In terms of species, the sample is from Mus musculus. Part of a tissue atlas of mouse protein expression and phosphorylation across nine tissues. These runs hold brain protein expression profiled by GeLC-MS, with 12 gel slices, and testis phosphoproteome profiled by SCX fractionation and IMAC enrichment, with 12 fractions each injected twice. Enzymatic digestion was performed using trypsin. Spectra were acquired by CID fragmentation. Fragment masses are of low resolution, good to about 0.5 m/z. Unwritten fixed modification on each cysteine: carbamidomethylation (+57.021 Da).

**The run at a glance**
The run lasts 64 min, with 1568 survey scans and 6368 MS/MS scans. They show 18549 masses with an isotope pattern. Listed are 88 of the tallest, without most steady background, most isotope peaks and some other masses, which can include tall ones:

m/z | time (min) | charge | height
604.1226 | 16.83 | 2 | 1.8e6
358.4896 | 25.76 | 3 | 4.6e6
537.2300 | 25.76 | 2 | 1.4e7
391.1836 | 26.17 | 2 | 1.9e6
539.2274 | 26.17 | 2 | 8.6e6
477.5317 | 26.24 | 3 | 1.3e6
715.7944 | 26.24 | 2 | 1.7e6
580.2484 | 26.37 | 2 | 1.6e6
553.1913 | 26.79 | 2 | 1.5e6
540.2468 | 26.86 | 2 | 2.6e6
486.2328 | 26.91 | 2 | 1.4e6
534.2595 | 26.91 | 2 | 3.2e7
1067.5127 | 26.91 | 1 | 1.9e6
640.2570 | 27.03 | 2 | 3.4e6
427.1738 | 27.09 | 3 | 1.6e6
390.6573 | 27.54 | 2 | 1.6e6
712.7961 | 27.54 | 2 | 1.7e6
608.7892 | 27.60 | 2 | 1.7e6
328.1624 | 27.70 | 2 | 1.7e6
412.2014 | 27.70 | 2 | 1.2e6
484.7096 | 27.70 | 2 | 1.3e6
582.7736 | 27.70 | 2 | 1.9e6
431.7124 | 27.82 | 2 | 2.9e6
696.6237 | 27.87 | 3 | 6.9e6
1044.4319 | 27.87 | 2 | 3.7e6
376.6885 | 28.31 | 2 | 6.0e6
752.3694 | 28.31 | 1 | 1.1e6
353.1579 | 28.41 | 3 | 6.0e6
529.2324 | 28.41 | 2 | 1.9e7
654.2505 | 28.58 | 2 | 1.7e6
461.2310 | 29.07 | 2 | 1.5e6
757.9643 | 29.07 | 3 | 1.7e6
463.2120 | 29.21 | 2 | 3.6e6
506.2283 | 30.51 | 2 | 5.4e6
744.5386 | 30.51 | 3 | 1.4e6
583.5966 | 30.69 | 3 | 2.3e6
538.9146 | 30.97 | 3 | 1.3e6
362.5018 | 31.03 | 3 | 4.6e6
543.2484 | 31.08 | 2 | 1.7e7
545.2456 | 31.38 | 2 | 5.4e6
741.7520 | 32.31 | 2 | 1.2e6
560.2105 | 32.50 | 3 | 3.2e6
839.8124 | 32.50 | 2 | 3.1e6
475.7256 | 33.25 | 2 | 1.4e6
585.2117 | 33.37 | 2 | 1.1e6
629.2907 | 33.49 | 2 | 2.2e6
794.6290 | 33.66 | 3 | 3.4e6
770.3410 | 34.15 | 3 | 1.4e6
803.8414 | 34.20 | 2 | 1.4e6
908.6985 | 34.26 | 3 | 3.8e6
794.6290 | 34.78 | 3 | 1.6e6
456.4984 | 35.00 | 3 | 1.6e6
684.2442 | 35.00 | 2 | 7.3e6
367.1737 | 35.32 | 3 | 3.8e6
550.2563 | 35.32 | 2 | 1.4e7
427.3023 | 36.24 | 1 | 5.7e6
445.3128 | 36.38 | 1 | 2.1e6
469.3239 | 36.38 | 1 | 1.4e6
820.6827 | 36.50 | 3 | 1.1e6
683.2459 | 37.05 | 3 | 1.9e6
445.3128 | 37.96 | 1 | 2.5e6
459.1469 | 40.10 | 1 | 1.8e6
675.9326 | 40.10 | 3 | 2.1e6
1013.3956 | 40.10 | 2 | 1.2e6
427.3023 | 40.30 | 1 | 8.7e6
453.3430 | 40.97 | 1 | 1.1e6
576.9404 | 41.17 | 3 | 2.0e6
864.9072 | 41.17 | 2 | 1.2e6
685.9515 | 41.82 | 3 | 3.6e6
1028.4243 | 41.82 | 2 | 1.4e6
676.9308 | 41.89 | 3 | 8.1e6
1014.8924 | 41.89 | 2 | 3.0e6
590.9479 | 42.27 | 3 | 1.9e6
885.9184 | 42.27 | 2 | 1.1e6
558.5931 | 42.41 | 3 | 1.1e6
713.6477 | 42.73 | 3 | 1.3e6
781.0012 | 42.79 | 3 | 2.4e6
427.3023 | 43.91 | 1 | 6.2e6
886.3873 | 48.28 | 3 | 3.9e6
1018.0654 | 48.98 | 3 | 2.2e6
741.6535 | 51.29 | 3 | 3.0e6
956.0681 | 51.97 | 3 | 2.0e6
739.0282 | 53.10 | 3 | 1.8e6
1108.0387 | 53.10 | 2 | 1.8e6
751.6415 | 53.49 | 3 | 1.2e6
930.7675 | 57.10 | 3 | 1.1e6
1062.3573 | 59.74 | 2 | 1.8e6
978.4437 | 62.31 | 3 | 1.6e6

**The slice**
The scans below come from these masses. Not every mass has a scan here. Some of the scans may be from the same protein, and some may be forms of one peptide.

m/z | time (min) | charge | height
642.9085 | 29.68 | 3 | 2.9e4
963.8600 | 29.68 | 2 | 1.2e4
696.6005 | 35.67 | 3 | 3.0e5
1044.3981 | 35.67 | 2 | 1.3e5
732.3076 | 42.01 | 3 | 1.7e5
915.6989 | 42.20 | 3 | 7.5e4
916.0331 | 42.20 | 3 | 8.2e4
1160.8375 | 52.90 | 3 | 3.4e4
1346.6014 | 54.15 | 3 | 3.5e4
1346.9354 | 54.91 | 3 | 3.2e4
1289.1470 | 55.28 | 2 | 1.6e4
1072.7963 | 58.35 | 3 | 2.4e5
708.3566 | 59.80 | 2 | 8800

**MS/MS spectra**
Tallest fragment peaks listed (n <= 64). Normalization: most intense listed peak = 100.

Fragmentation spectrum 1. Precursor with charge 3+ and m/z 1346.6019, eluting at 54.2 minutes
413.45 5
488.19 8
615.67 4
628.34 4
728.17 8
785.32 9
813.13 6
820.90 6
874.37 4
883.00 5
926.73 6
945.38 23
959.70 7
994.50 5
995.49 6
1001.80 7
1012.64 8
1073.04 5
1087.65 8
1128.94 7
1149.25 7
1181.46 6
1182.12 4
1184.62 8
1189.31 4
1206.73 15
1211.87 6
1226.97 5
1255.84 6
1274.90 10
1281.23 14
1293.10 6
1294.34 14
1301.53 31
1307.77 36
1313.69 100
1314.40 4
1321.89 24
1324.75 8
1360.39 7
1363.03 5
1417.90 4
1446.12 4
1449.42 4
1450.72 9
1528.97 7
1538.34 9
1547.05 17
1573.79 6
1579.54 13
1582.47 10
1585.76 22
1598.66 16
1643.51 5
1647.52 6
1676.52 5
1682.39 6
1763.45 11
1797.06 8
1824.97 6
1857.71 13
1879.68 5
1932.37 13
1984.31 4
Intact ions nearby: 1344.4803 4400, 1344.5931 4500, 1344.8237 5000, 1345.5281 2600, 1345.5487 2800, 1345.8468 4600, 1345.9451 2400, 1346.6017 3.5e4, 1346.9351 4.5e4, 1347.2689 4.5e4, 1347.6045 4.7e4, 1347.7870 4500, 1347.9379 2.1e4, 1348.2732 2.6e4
Possible sequences: {"HSSFADTGAAPSALSPES(ph)PVLATSPEPWGPSLSAS(ph)PESR": "low", "HSSFADTGAAPSALS(ph)PESPVLATSPEPWGPSLSAS(ph)PESR": "very low", "HSSFADTGAAPSALSPES(ph)PVLATSPEPWGPSLS(ph)ASPESR": "very low"}
The peaks do not settle the modification site.
Source protein: Chromosome alignment-maintaining phosphoprotein 1 (Champ1, Q8K327)
Peak labels (best match): y4 at 488.19; y7 +SAS(ph) at 813.13; y13 at 1450.72; y14 +E at 1579.54; y15 +P at 1676.52; y16 +S at 1763.45; y22^2+ at 1206.73; y25^2+ +SPE at 1363.03; y29^2+ at 1547.05; y30^2+ +A at 1582.47; b9 at 874.37; b10 +A at 945.38; b14 at 1313.69; b22^2+ at 1087.65; b38^2+ at 1932.37; y10-98 at 1012.64; y27-18^2+ at 1446.12; y29-18^2+ at 1538.34; y30-18^2+ at 1573.79; b7-18 at 728.17; b8-18 at 785.32; b23-18^2+ at 1128.94; b34-98^2+ at 1643.51; a17 at 1598.66; b27-98^2+ or b26^2+ at 1294.34

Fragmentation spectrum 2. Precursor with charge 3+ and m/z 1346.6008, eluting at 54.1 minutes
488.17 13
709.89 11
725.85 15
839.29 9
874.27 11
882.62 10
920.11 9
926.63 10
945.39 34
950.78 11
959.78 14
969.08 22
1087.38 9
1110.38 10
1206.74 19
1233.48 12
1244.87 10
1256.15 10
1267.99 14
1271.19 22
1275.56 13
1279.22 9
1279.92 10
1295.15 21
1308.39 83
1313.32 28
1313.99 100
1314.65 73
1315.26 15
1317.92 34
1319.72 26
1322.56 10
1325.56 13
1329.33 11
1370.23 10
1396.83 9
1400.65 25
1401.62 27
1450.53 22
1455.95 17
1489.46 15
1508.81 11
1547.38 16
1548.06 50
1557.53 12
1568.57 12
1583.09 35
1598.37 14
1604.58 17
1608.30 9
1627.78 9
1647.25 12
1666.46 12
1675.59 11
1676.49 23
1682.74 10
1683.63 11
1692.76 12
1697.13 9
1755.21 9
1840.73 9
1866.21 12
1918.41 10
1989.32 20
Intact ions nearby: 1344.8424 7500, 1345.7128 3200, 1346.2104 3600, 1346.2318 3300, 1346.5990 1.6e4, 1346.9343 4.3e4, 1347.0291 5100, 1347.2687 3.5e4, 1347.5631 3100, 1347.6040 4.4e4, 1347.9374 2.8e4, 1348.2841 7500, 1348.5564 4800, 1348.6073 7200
Possible sequences: {"HSSFADTGAAPSALSPES(ph)PVLATSPEPWGPSLSAS(ph)PESR": "low", "HSSFADTGAAPSALSPES(ph)PVLATSPEPWGPSLS(ph)ASPESR": "very low", "HSSFADTGAAPSALSPES(ph)PVLATSPEPWGPS(ph)LSASPESR": "very low"}
The peaks do not settle the modification site.
Source protein: Chromosome alignment-maintaining phosphoprotein 1 (Champ1, Q8K327)
Peak labels (best match): y4 at 488.17; y10 at 1110.38; y13 +PWG at 1450.53; y15 +PE at 1676.49; y16^2+ +S at 882.62; y22^2+ at 1206.74; y23^2+ +E at 1271.19; y24^2+ +P at 1319.72; y29^2+ at 1547.38; y30^2+ +A at 1583.09; y33^2+ +TGA at 1697.13; y34^2+ +D at 1755.21; b9 at 874.27; b10 +A at 945.39; b14 at 1313.32; b15 +S at 1400.65; b22^2+ at 1087.38; b34^2+ at 1692.76; b31-18^2+ or b31-17^2+ at 1548.06; prec-98^3+ at 1313.99; b15 M+1 at 1401.62

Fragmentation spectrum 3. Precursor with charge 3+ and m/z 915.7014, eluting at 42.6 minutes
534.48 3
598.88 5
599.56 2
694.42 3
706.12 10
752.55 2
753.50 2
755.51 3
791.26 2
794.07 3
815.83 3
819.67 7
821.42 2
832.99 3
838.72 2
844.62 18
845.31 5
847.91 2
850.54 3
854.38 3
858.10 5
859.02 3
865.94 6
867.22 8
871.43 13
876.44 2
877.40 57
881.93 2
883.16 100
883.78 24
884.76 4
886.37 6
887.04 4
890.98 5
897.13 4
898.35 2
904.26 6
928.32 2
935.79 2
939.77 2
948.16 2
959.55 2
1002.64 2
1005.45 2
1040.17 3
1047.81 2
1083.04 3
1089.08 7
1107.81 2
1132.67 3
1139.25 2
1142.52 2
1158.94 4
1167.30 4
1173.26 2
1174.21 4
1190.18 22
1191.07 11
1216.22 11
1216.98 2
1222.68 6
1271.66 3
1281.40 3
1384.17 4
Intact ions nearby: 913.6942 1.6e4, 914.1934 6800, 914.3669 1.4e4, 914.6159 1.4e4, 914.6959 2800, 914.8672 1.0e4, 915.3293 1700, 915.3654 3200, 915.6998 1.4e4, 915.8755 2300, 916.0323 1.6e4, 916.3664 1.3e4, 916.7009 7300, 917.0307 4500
Possible sequences: {"GQES(ph)SS(ph)DQEQVDVESIDFSKENK": "low", "GQESS(ph)S(ph)DQEQVDVESIDFSKENK": "very low", "GQES(ph)S(ph)SDQEQVDVESIDFSKENK": "very low"}
The peaks do not settle the modification site.
Source protein: Chromosome alignment-maintaining phosphoprotein 1 (Champ1, Q8K327)
Peak labels (best match): y7 at 867.22; y12^2+ at 706.12; y18^2+ at 1089.08; y19^2+ +S at 1132.67; y20^2+ +S(ph) at 1216.22; y18-98^2+ at 1040.17; y15^2+ or b15^2+ at 883.78; prec-98^3+ at 883.16

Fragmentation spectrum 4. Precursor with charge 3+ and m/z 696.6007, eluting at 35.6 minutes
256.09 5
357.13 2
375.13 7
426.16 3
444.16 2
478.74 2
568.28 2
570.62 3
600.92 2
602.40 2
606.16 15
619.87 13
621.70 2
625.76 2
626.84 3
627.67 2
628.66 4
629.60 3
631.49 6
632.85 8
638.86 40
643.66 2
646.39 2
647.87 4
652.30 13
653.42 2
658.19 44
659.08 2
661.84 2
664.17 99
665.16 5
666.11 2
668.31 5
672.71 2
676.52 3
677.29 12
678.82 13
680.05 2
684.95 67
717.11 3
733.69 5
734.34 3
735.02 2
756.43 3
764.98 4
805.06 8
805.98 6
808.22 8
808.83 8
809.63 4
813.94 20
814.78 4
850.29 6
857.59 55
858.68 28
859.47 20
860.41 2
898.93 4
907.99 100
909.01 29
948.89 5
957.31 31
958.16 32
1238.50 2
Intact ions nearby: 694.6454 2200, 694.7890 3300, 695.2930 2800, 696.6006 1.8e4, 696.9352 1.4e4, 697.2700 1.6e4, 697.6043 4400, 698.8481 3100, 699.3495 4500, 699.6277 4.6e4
Possible sequences: {"SSVTSCLDS(ph)DS(ph)EDELKR": "high"}
Source protein: Ubiquitin carboxyl-terminal hydrolase 37 (Usp37, Q8C0R0)
Peak labels: y9 at 1238.50; y9^2+ at 619.87; y10^2+ +D at 677.29; y11^2+ +L at 733.69; y12^2+ +C at 813.94; y13^2+ +S at 857.59; y14^2+ +T at 907.99; y15^3+ +V at 638.86; b4 at 375.13; b8 at 850.29; y11-98^2+ at 684.95; y12-98^2+ at 764.98; b3-18 at 256.09; b4-18 at 357.13; b5-18 at 444.16; b16^2+ or y15^2+ at 957.31; prec-98^3+ at 664.17

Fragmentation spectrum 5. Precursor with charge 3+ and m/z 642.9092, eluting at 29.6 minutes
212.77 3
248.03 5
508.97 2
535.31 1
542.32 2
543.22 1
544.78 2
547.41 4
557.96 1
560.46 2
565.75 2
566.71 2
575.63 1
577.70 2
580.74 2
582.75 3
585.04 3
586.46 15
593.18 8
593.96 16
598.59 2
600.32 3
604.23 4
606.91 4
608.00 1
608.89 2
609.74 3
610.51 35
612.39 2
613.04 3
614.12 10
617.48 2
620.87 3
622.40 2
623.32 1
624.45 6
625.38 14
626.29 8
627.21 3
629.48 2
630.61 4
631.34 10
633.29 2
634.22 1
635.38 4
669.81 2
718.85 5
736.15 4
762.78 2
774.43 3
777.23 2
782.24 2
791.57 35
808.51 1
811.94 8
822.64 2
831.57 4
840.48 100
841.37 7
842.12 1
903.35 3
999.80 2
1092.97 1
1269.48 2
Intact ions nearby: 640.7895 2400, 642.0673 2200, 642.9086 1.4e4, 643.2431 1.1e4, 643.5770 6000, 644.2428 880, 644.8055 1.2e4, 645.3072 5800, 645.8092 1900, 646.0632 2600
Possible sequences: {"SCGGES(ph)PRLS(ph)PCSSTGK": "high"}
Source protein: CRK SH3-binding GNRP (Rapgef1, Q3UHC1)
Peak labels: y7 at 736.15; y8 +S(ph) at 903.35; y11^2+ +PRL at 635.38; y12^2+ +S(ph) at 718.85; y15^2+ +GGE at 840.48; y16^3+ +C at 614.12; b2 +SC at 248.03; y11-98^2+ at 586.46; y12-98^2+ at 669.81; y13-18^2+ at 774.43; y15-98^2+ at 791.57; b10-98^2+ at 547.41; b14^2+ or y14^2+ at 811.94; prec-98^3+ at 610.51

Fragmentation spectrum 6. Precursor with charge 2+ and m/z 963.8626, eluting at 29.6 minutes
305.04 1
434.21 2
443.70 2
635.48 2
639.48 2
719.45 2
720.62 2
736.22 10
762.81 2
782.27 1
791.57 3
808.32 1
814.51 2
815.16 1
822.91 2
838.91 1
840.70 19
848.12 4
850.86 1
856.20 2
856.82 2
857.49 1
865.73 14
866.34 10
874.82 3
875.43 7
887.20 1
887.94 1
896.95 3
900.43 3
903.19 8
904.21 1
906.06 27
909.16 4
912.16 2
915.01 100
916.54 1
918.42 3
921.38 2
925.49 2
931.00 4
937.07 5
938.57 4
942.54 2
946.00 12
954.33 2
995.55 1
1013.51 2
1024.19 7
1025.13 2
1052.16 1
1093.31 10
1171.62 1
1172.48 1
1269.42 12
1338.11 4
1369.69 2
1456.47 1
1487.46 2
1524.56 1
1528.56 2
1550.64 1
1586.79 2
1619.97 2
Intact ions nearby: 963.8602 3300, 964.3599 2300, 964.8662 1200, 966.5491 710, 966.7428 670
The same neutral mass as scan 5, at another charge and at about the same time. Recurring here: scan 5's y7, y8 and y15^2+.
Possible sequences: {"SCGGES(ph)PRLS(ph)PCSSTGK": "medium"}
Source protein: CRK SH3-binding GNRP (Rapgef1, Q3UHC1), if the peptide is right
Peak labels: y7 at 736.22; y8 +S(ph) at 903.19; y11 +PRL at 1269.42; y15^2+ at 840.70; b9 at 1024.19; y9-98 at 918.42; y15-98^2+ at 791.57; b10-98 at 1093.31; prec-98^2+ at 915.01; y8 M+1 at 904.21; b9 M+1 at 1025.13

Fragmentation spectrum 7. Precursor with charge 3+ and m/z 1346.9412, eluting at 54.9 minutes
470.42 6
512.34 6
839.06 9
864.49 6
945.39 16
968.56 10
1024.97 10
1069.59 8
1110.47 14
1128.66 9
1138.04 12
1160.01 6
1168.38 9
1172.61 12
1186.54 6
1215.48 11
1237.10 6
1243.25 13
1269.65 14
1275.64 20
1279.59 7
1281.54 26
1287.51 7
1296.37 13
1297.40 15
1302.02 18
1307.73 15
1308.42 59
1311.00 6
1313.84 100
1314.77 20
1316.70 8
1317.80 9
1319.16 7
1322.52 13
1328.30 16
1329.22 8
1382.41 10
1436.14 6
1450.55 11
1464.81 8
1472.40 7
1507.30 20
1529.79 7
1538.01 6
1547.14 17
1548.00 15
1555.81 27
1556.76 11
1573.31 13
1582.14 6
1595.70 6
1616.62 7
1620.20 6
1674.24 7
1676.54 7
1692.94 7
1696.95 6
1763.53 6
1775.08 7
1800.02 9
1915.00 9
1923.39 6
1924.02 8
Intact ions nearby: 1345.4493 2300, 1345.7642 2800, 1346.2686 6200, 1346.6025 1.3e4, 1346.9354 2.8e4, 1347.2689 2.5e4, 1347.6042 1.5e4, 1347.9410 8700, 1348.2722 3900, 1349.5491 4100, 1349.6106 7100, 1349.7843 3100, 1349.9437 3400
Possible sequences: {"HSSFADTGAAPSALS(ph)PESPVLATSPEPWGPSLSAS(ph)PESR isolated at M+1": "very low", "HSSFADTGAAPSALSPES(ph)PVLATSPEPWGPSLSAS(ph)PESR isolated at M+1": "very low", "HSSFADTGAAPSALS(ph)PESPVLATSPEPWGPSLSASPES(ph)R isolated at M+1": "very low", "HSSFADTGAAPSALSPES(ph)PVLATSPEPWGPSLSASPES(ph)R isolated at M+1": "very low"}
The peaks do not settle the modification site.
Source protein: Chromosome alignment-maintaining phosphoprotein 1 (Champ1, Q8K327), if the peptide is right
Peak labels (best match): y10 at 1110.47; y13 +PWG at 1450.55; y15 +PE at 1676.54; y15^2+ at 839.06; y18^2+ +ATS at 968.56; y19^2+ +L at 1024.97; y24^2+ at 1279.59; y29^2+ at 1547.14; b10 at 945.39; b23^2+ at 1138.04; b28^2+ at 1436.14; y11-98 at 1069.59; b5-18 at 512.34; b38-18^2+ at 1923.39; b24-18^2+ or a13 at 1172.61; prec-98^3+ at 1313.84

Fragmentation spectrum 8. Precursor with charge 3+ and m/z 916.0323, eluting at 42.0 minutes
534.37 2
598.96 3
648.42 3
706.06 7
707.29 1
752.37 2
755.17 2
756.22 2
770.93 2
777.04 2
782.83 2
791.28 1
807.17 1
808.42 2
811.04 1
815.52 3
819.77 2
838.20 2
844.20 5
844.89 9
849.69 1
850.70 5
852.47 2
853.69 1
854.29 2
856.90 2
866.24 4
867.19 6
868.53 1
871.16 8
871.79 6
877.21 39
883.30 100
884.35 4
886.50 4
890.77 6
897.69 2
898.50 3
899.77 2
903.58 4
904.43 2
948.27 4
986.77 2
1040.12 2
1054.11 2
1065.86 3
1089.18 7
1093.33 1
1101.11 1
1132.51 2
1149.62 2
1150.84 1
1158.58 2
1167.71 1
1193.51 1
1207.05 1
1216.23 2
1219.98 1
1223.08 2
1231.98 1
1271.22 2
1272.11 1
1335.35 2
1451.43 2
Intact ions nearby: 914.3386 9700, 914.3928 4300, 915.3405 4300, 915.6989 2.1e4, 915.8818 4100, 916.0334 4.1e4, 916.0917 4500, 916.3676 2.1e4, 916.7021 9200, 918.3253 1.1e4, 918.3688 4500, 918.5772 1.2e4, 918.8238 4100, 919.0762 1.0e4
Possible sequences: {"GQES(ph)SS(ph)DQEQVDVESIDFSKENK isolated at M+1": "low", "GQESS(ph)S(ph)DQEQVDVESIDFSKENK isolated at M+1": "very low", "GQES(ph)S(ph)SDQEQVDVESIDFSKENK isolated at M+1": "very low"}
The peaks do not settle the modification site.
Source protein: Chromosome alignment-maintaining phosphoprotein 1 (Champ1, Q8K327)
Peak labels (best match): y6 at 752.37; y7 +D at 867.19; y11^2+ at 648.42; y19^2+ at 1132.51

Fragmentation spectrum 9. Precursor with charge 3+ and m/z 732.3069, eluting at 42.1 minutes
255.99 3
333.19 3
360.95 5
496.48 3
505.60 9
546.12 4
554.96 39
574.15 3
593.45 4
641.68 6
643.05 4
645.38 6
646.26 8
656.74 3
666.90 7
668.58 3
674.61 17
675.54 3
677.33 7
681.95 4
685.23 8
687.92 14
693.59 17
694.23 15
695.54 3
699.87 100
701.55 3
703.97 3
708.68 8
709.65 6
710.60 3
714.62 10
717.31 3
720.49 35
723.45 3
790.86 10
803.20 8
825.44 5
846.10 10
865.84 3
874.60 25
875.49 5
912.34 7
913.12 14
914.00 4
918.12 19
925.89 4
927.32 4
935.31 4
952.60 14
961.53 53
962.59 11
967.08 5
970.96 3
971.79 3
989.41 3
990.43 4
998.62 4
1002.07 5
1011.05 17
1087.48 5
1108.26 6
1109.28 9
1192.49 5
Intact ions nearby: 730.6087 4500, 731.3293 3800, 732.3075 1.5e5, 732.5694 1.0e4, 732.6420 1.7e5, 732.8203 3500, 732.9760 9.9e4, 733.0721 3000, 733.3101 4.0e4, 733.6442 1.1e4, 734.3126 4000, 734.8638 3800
Possible sequences: {"SSVSSGS(ph)WKTPPTS(ph)PESWK": "low", "SSVSSGSWKTPPT(ph)S(ph)PESWK": "very low", "SSVSSGSWKT(ph)PPTS(ph)PESWK": "very low", "SSVSSGSWKTPPTS(ph)PES(ph)WK": "very low"}
The peaks do not settle the modification site.
Source protein: Chromosome alignment-maintaining phosphoprotein 1 (Champ1, Q8K327)
Peak labels (best match): y2 +WK at 333.19; y5 +PES at 646.26; y9^2+ at 554.96; y13^2+ at 846.10; y14^2+ +G at 874.60; y15^2+ +S at 918.12; y16^2+ +S at 961.53; y17^2+ +V at 1011.05; y17^3+ at 674.61; b10 at 1087.48; y14-98^2+ at 825.44; y16-98^2+ at 912.34; y16-18^2+ at 952.60; b3-18 at 255.99; b7-98 at 574.15; b10-98 at 989.41; b13-98^2+ at 643.05; prec-98^3+ at 699.87

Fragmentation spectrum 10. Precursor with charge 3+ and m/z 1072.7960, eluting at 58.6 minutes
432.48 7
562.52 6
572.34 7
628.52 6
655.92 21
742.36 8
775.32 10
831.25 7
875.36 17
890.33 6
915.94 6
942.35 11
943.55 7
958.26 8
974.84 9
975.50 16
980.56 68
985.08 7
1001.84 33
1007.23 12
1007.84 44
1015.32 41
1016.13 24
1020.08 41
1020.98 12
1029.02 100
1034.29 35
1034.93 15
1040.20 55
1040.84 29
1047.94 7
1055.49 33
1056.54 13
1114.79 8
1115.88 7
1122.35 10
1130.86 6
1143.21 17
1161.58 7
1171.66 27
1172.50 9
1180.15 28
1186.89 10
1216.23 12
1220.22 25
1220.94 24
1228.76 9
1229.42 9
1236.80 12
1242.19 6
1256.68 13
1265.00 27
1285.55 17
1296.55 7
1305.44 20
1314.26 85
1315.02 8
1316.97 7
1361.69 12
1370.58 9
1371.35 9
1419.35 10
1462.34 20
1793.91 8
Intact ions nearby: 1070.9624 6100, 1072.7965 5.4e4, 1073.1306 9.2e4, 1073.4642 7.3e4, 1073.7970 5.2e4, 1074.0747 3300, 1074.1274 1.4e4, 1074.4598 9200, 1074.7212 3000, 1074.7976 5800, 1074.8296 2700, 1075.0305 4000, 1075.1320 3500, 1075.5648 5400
Possible sequences: {"LYSLLGIDLTAPS(ph)NNSS(ph)PRDS(ph)PCKENK": "low", "LYSLLGIDLTAPSNNS(ph)S(ph)PRDS(ph)PCKENK": "low", "LYSLLGIDLTAPS(ph)NNS(ph)SPRDS(ph)PCKENK": "very low"}
The peaks do not settle the modification site.
Source protein: Protein strawberry notch homolog 1 (Sbno1, Q689Z5)
Peak labels (best match): y6 at 775.32; y7 +S(ph) at 942.35; y10^2+ +PRD at 655.92; y15^2+ at 980.56; y16^2+ +P at 1029.02; y18^2+ +TA at 1114.79; y19^2+ +L at 1171.66; y20^2+ +D at 1229.42; y21^2+ +I at 1285.55; y22^2+ +G at 1314.26; y23^2+ +L at 1370.58; b8 at 875.36; y16-18^2+ at 1020.08; y17-98^2+ at 1015.32; y17-18^2+ at 1055.49; y20-98^2+ at 1180.15; y20-18^2+ at 1220.22; y21-98^2+ at 1236.80; y22-98^2+ at 1265.00; y23-18^2+ at 1361.69; b5-18 at 572.34; b7-18 at 742.36; prec-98^3+ at 1040.20

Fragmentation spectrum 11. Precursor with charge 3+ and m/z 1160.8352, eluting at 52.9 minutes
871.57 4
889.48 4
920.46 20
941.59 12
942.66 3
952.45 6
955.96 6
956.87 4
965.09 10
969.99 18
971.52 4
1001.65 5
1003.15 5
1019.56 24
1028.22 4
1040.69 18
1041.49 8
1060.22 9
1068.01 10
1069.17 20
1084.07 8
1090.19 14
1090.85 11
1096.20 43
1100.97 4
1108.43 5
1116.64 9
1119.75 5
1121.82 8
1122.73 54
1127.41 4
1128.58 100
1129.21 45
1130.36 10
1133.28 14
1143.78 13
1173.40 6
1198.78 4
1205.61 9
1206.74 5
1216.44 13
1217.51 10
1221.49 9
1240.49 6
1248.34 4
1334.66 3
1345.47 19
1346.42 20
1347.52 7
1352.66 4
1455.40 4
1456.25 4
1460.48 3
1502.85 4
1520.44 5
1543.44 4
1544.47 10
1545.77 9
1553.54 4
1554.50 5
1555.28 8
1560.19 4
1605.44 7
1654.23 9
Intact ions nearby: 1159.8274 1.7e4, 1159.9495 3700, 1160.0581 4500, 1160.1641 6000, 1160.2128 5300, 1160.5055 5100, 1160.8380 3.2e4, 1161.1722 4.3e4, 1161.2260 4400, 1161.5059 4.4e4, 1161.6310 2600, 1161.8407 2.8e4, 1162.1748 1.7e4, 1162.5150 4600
Possible sequences: {"RDTSSNDINGGVEPTPSTVS(ph)T(ph)PS(ph)PSADLLGLR": "very low", "RDTSSNDINGGVEPT(ph)PSTVST(ph)PS(ph)PSADLLGLR": "very low", "RDTSSNDINGGVEPT(ph)PSTVS(ph)TPS(ph)PSADLLGLR": "very low", "RDTSSNDINGGVEPTPS(ph)TVST(ph)PS(ph)PSADLLGLR": "very low"}
The peaks do not settle the modification site.
Source protein: AP-2 complex subunit alpha-1 (Ap2a1, P17426), if the peptide is right
Peak labels (best match): y9 at 941.59; y10 +S(ph) at 1108.43; y11 +P at 1205.61; y13 +S(ph)T(ph) at 1553.54; y20^2+ at 1133.28; b8 at 889.48; b12 at 1216.44; b13 +E at 1345.47; y20-98^2+ at 1084.07; y29-18^2+ at 1545.77; b23-98^2+ at 1221.49; prec-98^3+ at 1128.58; y9 M+1 at 942.66; y11 M+1 at 1206.74; b12 M+1 at 1217.51; b13 M+1 at 1346.42

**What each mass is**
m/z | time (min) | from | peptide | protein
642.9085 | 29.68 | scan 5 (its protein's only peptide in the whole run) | SCGGES(ph)PRLS(ph)PCSSTGK | Rapgef1 (rests on one peptide)
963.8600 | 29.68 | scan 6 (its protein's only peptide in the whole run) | SCGGES(ph)PRLS(ph)PCSSTGK (uncertain) | Rapgef1, if the peptide is right (rests on one peptide)
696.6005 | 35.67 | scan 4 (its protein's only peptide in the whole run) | SSVTSCLDS(ph)DS(ph)EDELKR | Usp37 (rests on one peptide)
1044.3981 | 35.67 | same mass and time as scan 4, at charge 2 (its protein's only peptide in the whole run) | SSVTSCLDS(ph)DS(ph)EDELKR | Usp37 (rests on one peptide)
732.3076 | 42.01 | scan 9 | SSVSSGS(ph)WKTPPTS(ph)PESWK (site uncertain) | Champ1
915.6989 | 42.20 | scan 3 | GQES(ph)SS(ph)DQEQVDVESIDFSKENK (site uncertain) | Champ1
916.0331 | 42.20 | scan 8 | GQES(ph)SS(ph)DQEQVDVESIDFSKENK isolated at M+1 (site uncertain) | Champ1
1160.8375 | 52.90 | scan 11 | RDTSSNDINGGVEPTPSTVS(ph)T(ph)PS(ph)PSADLLGLR (only a guess) | Ap2a1, if the peptide is right
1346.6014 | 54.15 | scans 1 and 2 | HSSFADTGAAPSALSPES(ph)PVLATSPEPWGPSLSAS(ph)PESR (site uncertain) | Champ1
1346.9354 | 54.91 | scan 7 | HSSFADTGAAPSALS(ph)PESPVLATSPEPWGPSLSAS(ph)PESR isolated at M+1 (only a guess) | Champ1, if the peptide is right
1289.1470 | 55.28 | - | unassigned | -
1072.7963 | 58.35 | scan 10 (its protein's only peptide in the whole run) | LYSLLGIDLTAPS(ph)NNSS(ph)PRDS(ph)PCKENK (site uncertain) | Sbno1 (rests on one peptide)
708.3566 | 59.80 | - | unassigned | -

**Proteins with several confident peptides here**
- Scans 1, 2, 3, 8 and 9: 3 peptides of Chromosome alignment-maintaining phosphoprotein 1 (Champ1, Q8K327). These scans cover residues 220-258, 362-380 and 638-660 of its 802 residues. Scan 7 may belong here too.